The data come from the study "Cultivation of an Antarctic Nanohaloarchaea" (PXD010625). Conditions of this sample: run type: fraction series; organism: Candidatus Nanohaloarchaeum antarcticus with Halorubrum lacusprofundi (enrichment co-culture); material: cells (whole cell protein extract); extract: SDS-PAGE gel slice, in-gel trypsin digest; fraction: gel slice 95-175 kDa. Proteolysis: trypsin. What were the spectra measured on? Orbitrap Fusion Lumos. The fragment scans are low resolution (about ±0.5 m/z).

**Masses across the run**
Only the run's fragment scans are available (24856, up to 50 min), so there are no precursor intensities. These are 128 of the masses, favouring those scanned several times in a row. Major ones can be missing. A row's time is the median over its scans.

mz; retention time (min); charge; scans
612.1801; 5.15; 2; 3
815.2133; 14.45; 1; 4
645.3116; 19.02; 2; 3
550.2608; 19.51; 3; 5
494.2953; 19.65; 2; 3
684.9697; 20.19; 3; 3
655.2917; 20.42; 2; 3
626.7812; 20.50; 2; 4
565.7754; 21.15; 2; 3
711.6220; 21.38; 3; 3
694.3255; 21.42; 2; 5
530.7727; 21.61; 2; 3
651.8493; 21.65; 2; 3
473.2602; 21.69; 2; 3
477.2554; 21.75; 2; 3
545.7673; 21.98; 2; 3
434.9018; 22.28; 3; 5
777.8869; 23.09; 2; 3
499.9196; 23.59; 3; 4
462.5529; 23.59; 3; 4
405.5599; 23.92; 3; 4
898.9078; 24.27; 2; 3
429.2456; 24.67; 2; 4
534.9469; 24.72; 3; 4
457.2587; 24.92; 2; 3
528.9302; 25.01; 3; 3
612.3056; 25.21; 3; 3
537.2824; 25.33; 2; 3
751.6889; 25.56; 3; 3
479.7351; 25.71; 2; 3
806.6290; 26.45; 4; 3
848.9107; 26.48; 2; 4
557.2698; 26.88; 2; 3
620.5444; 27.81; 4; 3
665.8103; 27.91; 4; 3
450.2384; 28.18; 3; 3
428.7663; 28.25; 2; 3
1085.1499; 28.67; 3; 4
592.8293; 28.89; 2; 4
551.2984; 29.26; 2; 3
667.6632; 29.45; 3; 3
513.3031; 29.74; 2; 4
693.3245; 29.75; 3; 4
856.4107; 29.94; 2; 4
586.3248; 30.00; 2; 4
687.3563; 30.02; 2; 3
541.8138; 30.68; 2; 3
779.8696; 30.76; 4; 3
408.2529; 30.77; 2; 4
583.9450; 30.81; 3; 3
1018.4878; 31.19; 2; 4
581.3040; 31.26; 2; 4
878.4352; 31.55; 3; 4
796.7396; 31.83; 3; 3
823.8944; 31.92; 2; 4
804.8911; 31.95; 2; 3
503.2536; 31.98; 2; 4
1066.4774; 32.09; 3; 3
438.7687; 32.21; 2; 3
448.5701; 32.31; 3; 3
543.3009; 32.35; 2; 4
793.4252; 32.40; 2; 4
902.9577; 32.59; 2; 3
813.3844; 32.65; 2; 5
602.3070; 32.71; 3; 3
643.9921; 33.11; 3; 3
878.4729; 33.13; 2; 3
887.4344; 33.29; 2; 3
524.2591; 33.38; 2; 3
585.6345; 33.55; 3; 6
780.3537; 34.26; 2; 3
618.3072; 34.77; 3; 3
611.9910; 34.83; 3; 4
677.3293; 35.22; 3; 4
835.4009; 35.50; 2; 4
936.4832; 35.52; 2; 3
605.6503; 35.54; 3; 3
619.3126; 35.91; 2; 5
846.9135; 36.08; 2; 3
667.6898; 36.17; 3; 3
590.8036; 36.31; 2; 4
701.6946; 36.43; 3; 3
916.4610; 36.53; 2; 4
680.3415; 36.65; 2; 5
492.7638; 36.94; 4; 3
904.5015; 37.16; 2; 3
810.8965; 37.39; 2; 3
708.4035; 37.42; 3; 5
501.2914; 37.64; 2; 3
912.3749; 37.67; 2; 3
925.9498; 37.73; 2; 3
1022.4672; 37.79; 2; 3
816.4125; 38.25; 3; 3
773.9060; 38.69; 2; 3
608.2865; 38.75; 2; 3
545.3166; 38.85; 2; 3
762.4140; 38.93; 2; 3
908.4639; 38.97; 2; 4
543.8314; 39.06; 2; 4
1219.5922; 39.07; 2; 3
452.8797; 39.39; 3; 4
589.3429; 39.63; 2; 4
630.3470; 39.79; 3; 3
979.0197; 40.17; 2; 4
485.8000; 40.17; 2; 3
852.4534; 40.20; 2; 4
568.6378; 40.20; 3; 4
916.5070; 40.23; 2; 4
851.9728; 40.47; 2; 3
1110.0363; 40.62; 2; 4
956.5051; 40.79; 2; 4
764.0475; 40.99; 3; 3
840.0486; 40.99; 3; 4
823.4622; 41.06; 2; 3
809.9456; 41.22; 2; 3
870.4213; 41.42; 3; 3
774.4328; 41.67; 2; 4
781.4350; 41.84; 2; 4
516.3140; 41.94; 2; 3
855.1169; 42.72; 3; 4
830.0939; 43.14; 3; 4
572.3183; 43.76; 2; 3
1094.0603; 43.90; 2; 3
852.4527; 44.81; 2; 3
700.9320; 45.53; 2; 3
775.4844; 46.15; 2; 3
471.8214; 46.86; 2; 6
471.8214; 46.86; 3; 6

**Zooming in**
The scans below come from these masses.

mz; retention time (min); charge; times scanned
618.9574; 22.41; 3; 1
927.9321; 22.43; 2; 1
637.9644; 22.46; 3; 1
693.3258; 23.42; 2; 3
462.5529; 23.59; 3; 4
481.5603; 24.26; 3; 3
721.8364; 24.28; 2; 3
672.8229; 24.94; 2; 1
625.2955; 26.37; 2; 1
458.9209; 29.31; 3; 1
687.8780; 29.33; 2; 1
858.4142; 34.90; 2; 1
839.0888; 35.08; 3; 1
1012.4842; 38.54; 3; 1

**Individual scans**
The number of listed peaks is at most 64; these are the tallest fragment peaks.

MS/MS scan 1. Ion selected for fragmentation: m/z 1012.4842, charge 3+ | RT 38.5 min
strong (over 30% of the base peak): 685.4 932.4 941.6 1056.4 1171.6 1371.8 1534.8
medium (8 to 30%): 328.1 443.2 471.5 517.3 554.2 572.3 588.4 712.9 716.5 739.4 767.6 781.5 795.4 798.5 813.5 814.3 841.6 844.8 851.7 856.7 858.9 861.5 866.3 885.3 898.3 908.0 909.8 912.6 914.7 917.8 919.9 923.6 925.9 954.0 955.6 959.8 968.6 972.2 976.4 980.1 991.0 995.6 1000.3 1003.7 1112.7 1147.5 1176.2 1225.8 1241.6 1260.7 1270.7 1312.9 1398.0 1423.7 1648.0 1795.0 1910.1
Peptide call: GALPDDDEIEADFLYTVDDPKQAEGAIK
Certainty: 99%
Next best: n/a
Peaks accounted for: 471.5 y9++; 517.3 y5+; 588.4 y6+; 716.5 y7+; 795.4 b8-H2O+; 813.5 b8+; 861.5 y23+++; 898.3 y16++; 923.6 y9-H2O+; 932.4 y25+++; 941.6 y9+; 955.6 y17++; 1171.6 y11+; 1241.6 b12+; 1270.7 y12+; 1371.8 y13+; 1398.0 y25++; 1534.8 y14+; 1648.0 y15+; 1795.0 y16+; 1910.1 y17+

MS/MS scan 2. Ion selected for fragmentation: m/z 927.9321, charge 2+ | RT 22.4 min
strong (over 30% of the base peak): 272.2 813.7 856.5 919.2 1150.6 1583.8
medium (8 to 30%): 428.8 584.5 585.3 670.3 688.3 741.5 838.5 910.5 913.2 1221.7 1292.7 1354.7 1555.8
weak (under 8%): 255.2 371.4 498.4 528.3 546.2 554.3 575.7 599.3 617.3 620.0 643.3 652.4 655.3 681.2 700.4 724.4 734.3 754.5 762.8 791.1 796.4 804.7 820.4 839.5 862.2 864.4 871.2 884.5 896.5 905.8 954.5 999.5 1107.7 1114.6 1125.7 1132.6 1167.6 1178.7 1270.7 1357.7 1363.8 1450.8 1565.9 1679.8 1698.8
Peptide call: GGDTGSAAAPVDDRSPEPR
Certainty: 99%
Next best: n/a
Peaks accounted for: 255.2 y2-NH3+; 272.2 y2+; 498.4 y4+; 528.3 b7-H2O+; 546.2 b7+; 584.5 y10++; 585.3 y5+; 599.3 b8-H2O+; 617.3 b8+; 620.0 y11++; 655.3 y12++; 670.3 b9-H2O+; 688.3 b9+; 724.4 y6-NH3+; 734.3 y14++; 741.5 y6+; 762.8 y15++; 813.7 y16++; 838.5 y7-H2O+; 856.5 y7+; 871.2 y17++; 884.5 b11+; 919.2 prec-H2O++; 954.5 y8-NH3+; 999.5 b12+; 1114.6 b13+; 1150.6 y10-NH3+; 1167.6 y10+; 1221.7 y11-NH3+; 1270.7 b14+; 1292.7 y12-NH3+; 1357.7 b15+; 1450.8 y14-NH3+; 1555.8 a17+; 1583.8 b17+

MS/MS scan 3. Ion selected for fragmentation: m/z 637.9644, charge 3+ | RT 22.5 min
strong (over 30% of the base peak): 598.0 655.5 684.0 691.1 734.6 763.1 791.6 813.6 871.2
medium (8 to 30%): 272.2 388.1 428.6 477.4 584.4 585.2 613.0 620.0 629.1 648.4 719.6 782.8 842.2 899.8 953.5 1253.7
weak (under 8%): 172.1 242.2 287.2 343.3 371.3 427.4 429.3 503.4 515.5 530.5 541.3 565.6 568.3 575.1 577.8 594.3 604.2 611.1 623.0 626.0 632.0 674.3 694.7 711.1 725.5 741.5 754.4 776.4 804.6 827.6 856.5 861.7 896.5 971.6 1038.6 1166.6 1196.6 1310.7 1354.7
Compared with scan 2, this peptide measures about 57.02 Da heavier. Recurring here: scan 2's y7+, y10++, y11++, y12++, y14++, y15++, y16++ and y17++. Moved by the same mass: that scan's b8+ to 674.3.
Peptide call: [Carbamidomethyl]-GGDTGSAAAPVDDRSPEPR
Certainty: 65%
Next best: GGD[Carbamidomethyl]TGSAAAPVDDRSPEPR, probability 10%; another sequence or form, probability 25%
Peaks accounted for, assuming the first: 172.1 b2+; 272.2 y2+; 287.2 b3+; 388.1 b4+; 428.6 y7++; 568.3 y5-NH3+; 584.4 y10++; 620.0 y11++; 655.5 y12++; 674.3 b8+; 691.1 y13++; 734.6 y14++; 741.5 y6+; 763.1 y15++; 813.6 y16++; 842.2 b10+; 856.5 y7+; 871.2 y17++; 899.8 y18++; 953.5 y8-H2O+; 971.6 y8+

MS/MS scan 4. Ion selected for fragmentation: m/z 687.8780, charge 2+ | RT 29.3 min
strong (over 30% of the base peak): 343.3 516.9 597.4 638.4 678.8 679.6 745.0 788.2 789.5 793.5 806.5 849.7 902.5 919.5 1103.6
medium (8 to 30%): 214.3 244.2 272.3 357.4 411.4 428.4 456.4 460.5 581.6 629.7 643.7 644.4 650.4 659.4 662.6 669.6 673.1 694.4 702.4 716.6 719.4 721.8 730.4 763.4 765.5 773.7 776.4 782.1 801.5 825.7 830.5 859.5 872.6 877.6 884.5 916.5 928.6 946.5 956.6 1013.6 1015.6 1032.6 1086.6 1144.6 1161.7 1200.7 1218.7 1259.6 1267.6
Peptide call: VNEILSGSFRPR
Certainty: 99%
Next best: n/a
Peaks accounted for: 214.3 b2+; 272.3 y2+; 343.3 b3+; 428.4 y3+ or a4+; 456.4 b4+; 460.5 y8++; 516.9 y9++; 581.6 y10++; 638.4 y11++ or b6-H2O+; 644.4 y5-H2O+; 678.8 prec-H2O++; 702.4 y6-NH3+; 719.4 y6+; 789.5 y7-NH3+; 806.5 y7+; 902.5 y8-NH3+; 919.5 y8+; 1015.6 y9-NH3+; 1032.6 y9+; 1086.6 b10-NH3+; 1103.6 b10+; 1144.6 y10-NH3+; 1161.7 y10+; 1200.7 b11+

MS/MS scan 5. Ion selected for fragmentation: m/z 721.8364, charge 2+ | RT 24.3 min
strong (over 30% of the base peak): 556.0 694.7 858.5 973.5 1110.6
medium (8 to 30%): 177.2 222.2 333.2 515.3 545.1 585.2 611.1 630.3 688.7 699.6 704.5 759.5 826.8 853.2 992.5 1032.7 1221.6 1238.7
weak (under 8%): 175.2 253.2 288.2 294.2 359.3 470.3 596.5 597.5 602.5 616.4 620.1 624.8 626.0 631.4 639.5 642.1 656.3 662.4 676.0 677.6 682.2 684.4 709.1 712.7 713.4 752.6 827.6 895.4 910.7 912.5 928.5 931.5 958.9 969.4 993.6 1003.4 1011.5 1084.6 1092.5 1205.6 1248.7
Peptide call: [Carbamidomethyl]-FQHDVEDGVSPR
Certainty: 85%
Next best: another sequence or form, probability 15%
Peaks accounted for: 175.2 y1+; 177.2 a1+; 333.2 b2+; 359.3 y3+; 470.3 b3+; 515.3 y5+; 556.0 y10++; 585.2 b4+; 611.1 y11-H2O++; 630.3 y6+; 631.4 y6+ isotope; 656.3 a5+; 684.4 b5+; 759.5 y7+; 858.5 y8+; 928.5 b7+; 973.5 y9+; 1084.6 b9+; 1092.5 y10-H2O+; 1110.6 y10+; 1221.6 y11-NH3+; 1238.7 y11+

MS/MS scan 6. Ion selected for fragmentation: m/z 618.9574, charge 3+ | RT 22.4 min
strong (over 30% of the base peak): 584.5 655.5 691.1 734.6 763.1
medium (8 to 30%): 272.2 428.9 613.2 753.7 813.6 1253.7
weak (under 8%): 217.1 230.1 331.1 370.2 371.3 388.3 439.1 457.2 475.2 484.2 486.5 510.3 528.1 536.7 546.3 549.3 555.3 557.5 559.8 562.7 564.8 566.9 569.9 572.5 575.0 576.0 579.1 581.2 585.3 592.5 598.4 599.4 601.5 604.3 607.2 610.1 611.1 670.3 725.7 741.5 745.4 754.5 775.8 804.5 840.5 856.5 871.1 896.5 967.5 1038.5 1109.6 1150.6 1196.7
Same neutral mass as scan 2, at another charge and at about the same time. The peaks in common include scan 2's y6+, y7+, y10++, y12++, y14++, y15++, y16++ and y17++.
Peptide call: GGDTGSAAAPVDDRSPEPR
Certainty: 99%
Next best: n/a
Peaks accounted for: 230.1 b3+; 272.2 y2+; 331.1 b4+; 370.2 b5-H2O+; 388.3 b5+; 428.9 y7++; 457.2 b6-H2O+; 475.2 b6+; 546.3 b7+; 584.5 y10++; 613.2 prec-H2O+++; 655.5 y12++; 691.1 y13++; 734.6 y14++; 741.5 y6+; 753.7 y15-H2O++; 763.1 y15++; 813.6 y16++; 856.5 y7+; 871.1 y17++; 1253.7 b14-NH3+

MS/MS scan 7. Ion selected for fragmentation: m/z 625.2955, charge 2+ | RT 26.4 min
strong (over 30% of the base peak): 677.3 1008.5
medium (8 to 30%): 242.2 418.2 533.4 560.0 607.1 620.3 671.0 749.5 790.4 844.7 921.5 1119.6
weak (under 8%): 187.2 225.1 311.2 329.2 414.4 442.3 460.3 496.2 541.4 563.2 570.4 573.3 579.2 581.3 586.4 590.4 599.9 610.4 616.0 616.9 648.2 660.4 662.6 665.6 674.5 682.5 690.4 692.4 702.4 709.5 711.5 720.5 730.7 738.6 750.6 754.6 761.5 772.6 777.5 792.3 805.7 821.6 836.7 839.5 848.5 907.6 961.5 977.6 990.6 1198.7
Peptide call: IQSMLGSN[Deamidated]GGER
Certainty: 99%
Next best: n/a
Peaks accounted for: 225.1 b2-NH3+; 242.2 b2+; 311.2 b3-H2O+; 329.2 b3+; 418.2 y4+; 442.3 b4-H2O+; 460.3 b4+; 533.4 y5+; 560.0 y11-H2O++; 573.3 b5+; 620.3 y6+; 660.4 y7-NH3+; 677.3 y7+; 790.4 y8+; 921.5 y9+; 990.6 y10-H2O+; 1008.5 y10+; 1119.6 y11-NH3+

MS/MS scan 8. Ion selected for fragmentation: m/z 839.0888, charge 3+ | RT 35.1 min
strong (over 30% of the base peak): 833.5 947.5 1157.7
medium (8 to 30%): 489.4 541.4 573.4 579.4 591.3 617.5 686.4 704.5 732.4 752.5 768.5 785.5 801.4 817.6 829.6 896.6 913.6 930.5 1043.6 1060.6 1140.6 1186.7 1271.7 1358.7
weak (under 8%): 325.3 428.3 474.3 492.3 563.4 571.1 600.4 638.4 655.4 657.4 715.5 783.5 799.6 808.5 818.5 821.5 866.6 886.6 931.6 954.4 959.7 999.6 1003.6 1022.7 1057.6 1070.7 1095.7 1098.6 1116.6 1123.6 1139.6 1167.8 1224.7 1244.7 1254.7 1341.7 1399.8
Peptide call: FGGTEVLNLGQQNPLNTDQTVNR
Certainty: 99%
Next best: n/a
Peaks accounted for: 489.4 y4+; 492.3 b5+; 573.4 b6-H2O+; 579.4 y10++; 591.3 b6+; 600.4 y5-NH3+; 617.5 y5+; 686.4 b7-H2O+; 704.5 b7+; 732.4 y6+; 801.4 b8-NH3+; 833.5 y7+; 913.6 b9-H2O+; 930.5 y8-NH3+; 931.6 b9+; 947.5 y8+; 1003.6 y18-H2O++; 1043.6 y9-NH3+; 1060.6 y9+; 1098.6 b11-H2O+; 1116.6 b11+; 1139.6 y10-H2O+; 1140.6 y10-NH3+; 1157.7 y10+; 1244.7 b12+; 1254.7 y11-NH3+; 1271.7 y11+; 1341.7 b13-NH3+; 1358.7 b13+; 1399.8 y12+

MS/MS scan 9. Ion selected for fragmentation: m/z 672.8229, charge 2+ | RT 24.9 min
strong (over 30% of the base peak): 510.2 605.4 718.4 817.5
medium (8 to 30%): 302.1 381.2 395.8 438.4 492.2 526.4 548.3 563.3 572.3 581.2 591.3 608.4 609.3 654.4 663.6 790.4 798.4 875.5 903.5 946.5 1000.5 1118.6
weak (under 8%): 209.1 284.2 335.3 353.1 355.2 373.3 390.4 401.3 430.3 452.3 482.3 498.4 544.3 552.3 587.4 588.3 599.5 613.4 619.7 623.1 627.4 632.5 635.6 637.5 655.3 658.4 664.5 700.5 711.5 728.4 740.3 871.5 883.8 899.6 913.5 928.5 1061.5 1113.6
Peptide call: EPGDEVIGGTTNR
Certainty: 99%
Next best: n/a
Peaks accounted for: 209.1 b2-H2O+; 284.2 b3+; 373.3 y3-NH3+; 381.2 b4-H2O+; 510.2 b5-H2O+; 548.3 y5+; 587.4 y6-H2O+; 605.4 y6+; 608.4 y12++; 609.3 b6-H2O+; 627.4 b6+; 663.6 prec-H2O++; 718.4 y7+; 740.3 b7+; 817.5 y8+; 928.5 y9-H2O+; 946.5 y9+; 1061.5 y10+; 1118.6 y11+

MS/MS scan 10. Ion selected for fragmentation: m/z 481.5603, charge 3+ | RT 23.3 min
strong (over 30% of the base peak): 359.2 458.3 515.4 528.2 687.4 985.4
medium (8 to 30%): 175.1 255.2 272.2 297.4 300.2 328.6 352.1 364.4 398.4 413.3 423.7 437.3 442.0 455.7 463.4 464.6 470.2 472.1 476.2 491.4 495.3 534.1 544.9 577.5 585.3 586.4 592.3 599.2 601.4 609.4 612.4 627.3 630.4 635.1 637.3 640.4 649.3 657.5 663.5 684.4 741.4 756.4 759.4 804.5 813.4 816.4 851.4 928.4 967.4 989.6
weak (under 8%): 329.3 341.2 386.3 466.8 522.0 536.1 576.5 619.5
Peptide call: [Carbamidomethyl]-FQHDVEDGVSPR
Certainty: 45%
Next best: FQH[Carbamidomethyl]DVEDGVSPR, probability 10%; FQHDVED[Carbamidomethyl]GVSPR, probability 5%; FQHDVE[Carbamidomethyl]DGVSPR, probability 5%; another sequence or form, probability 35%
Peaks accounted for, assuming the first: 175.1 y1+; 255.2 y2-NH3+; 272.2 y2+; 341.2 y3-H2O+; 359.2 y3+; 398.4 b6-H2O++; 458.3 y4+; 470.2 b3+; 515.4 y5+; 577.5 b10-H2O++; 585.3 b4+; 630.4 y6+; 635.1 b11++; 684.4 b5+; 759.4 y7+; 813.4 b6+; 928.4 b7+; 967.4 b8-H2O+; 985.4 b8+

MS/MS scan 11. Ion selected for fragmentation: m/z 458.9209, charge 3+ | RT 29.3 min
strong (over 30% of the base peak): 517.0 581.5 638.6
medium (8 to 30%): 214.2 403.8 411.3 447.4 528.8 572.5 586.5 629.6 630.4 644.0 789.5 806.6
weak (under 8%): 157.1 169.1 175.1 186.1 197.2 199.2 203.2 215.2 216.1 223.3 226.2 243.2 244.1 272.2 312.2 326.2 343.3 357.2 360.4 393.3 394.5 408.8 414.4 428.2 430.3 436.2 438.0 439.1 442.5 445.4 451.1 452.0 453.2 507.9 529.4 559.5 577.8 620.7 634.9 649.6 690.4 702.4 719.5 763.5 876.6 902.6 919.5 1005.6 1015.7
The same neutral mass as scan 4, in a different charge state and at about the same time. The peaks in common include that scan's b2+, b3+, y2+, y6+, y7+, y8+, y9++ and y10++.
Peptide call: VNEILSGSFRPR
Certainty: 99%
Next best: n/a
Peaks accounted for: 175.1 y1+; 186.1 a2+; 197.2 b2-NH3+; 214.2 b2+; 272.2 y2+; 326.2 b3-NH3+; 343.3 b3+; 360.4 y6++; 403.8 y7++; 411.3 y3-NH3+; 517.0 y9++; 572.5 y10-H2O++; 581.5 y10++; 629.6 y11-H2O++; 638.6 y11++; 702.4 y6-NH3+; 719.5 y6+; 789.5 y7-NH3+; 806.6 y7+; 919.5 y8+; 1015.7 y9-NH3+

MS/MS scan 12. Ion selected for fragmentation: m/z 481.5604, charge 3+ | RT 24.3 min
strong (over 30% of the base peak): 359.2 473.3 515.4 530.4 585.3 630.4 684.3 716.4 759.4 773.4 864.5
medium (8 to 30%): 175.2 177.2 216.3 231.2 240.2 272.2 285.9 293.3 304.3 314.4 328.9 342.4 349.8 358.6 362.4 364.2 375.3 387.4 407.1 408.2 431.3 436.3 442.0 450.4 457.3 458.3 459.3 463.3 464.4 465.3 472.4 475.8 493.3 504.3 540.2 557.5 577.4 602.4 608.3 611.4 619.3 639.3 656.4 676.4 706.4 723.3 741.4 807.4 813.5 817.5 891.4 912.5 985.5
Peptide call: FQH[Carbamidomethyl]DVEDGVSPR
Certainty: 35%
Next best: [Carbamidomethyl]-FQHDVEDGVSPR, probability 35%; FQHD[Carbamidomethyl]VEDGVSPR, probability 20%
Peaks accounted for, assuming the first: 175.2 y1+; 272.2 y2+; 293.3 b4++; 359.2 y3+; 458.3 y4+; 475.8 prec-H2O+++; 493.3 b8++; 515.4 y5+; 577.4 b10-H2O++; 585.3 b4+; 630.4 y6+; 656.4 a5+; 684.3 b5+; 759.4 y7+; 813.5 b6+; 985.5 b8+

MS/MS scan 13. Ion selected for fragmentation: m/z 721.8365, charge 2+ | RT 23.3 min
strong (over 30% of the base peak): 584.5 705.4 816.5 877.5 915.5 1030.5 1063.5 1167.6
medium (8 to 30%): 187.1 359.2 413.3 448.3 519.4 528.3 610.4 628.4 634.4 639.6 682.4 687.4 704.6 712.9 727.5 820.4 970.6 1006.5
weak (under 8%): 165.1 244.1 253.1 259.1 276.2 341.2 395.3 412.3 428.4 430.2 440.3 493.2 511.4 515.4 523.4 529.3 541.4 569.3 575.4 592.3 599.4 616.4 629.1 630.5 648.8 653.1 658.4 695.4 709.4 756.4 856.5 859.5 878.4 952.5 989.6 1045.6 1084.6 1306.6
Same precursor as scan 5. A modification may sit on another residue here, which would move the fragments between the two sites. The peaks in common include that scan's b9+, y3+ and y5+.
Peptide call: FQHDVED[Carbamidomethyl]GVSPR
Certainty: 70%
Next best: another sequence or form, probability 30%
Peaks accounted for: 259.1 b2-NH3+; 276.2 b2+; 341.2 y3-H2O+; 359.2 y3+; 395.3 b3-H2O+; 413.3 b3+; 440.3 y4-H2O+; 511.4 b4-NH3+; 515.4 y5+; 528.3 b4+; 584.5 y10++; 599.4 a5+; 610.4 b5-NH3+; 639.6 y11-H2O++; 687.4 y6+; 712.9 prec-H2O++; 756.4 b6+; 816.5 y7+; 915.5 y8+; 1030.5 y9+; 1084.6 b9+; 1167.6 y10+

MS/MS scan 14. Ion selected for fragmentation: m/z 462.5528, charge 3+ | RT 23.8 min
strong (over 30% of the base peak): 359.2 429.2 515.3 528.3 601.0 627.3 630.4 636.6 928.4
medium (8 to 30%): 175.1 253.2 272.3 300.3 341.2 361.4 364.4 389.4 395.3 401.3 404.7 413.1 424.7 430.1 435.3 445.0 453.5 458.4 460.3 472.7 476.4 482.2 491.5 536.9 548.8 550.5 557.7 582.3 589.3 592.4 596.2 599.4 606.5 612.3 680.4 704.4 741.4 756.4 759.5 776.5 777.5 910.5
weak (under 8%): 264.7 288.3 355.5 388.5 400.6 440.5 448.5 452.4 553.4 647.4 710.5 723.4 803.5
Relative to scan 5, the neutral mass is about 57.02 Da lighter. Shared peaks include that scan's y1+, y3+, y5+, y6+ and y7+. Moved by the same mass: scan 5's b4+ to 528.3, b5+ to 627.3.
Peptide call: FQHDVEDGVSPR
Certainty: 99%
Next best: n/a
Peaks accounted for: 175.1 y1+; 264.7 b4++; 272.3 y2+; 359.2 y3+; 458.4 y4+; 515.3 y5+; 528.3 b4+; 548.8 b10-H2O++; 606.5 b11++; 627.3 b5+; 630.4 y6+; 741.4 y7-H2O+; 756.4 b6+; 759.5 y7+; 928.4 b8+

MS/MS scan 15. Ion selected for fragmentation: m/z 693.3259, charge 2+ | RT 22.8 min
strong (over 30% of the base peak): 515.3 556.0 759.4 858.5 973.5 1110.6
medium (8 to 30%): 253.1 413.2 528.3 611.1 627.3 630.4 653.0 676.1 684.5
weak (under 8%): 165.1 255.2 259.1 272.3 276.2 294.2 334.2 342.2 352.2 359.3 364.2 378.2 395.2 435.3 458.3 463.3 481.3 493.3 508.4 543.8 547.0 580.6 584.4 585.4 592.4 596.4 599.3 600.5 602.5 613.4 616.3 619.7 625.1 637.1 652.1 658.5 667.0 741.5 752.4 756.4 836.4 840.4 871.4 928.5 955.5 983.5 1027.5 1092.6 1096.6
The same neutral mass as scan 14, in a different charge state. Shared peaks include that scan's b5+, b6+, y2+, y3+, y4+, y5+, y6+ and y7+.
Peptide call: FQHDVEDGVSPR
Certainty: 99%
Next best: n/a
Peaks accounted for: 259.1 b2-NH3+; 272.3 y2+; 276.2 b2+; 359.3 y3+; 395.2 b3-H2O+; 413.2 b3+; 458.3 y4+; 515.3 y5+; 528.3 b4+; 556.0 y10++; 599.3 a5+; 611.1 y11-H2O++; 613.4 y6-NH3+; 619.7 y11++; 627.3 b5+; 630.4 y6+; 684.5 prec-H2O++; 741.5 y7-H2O+; 756.4 b6+; 759.4 y7+; 858.5 y8+; 871.4 b7+; 955.5 y9-H2O+; 973.5 y9+; 1027.5 b9+; 1092.6 y10-H2O+; 1110.6 y10+

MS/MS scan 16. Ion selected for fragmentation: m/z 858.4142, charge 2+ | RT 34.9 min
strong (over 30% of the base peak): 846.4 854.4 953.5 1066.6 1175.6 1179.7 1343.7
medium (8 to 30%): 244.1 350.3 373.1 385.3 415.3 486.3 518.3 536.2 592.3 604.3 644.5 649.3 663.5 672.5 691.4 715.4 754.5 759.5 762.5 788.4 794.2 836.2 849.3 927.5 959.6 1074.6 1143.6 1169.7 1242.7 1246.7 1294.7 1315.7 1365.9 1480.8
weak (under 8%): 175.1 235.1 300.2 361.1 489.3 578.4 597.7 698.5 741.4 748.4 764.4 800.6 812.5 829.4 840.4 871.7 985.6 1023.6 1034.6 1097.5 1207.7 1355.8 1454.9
Peptide call: GWEPATDISDEVLQR
Certainty: 99%
Next best: n/a
Peaks accounted for: 175.1 y1+; 244.1 b2+; 373.1 b3+; 644.5 y5+; 663.5 y12-H2O++; 672.5 y12++; 741.4 y6-H2O+; 759.5 y6+; 829.4 y7-NH3+; 846.4 y7+; 849.3 prec-H2O++; 959.6 y8+; 1074.6 y9+; 1175.6 y10+; 1246.7 y11+; 1343.7 y12+

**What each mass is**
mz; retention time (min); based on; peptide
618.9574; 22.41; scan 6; GGDTGSAAAPVDDRSPEPR
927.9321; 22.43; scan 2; GGDTGSAAAPVDDRSPEPR
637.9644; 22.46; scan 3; [Carbamidomethyl]-GGDTGSAAAPVDDRSPEPR (uncertain)
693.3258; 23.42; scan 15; FQHDVEDGVSPR
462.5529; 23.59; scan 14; FQHDVEDGVSPR
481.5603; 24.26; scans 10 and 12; [Carbamidomethyl]-FQHDVEDGVSPR (only a guess)
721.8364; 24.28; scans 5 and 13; [Carbamidomethyl]-FQHDVEDGVSPR
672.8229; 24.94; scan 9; EPGDEVIGGTTNR
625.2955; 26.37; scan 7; IQSMLGSN[Deamidated]GGER
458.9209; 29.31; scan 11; VNEILSGSFRPR
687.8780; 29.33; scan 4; VNEILSGSFRPR
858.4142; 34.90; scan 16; GWEPATDISDEVLQR
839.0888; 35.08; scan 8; FGGTEVLNLGQQNPLNTDQTVNR
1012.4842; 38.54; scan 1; GALPDDDEIEADFLYTVDDPKQAEGAIK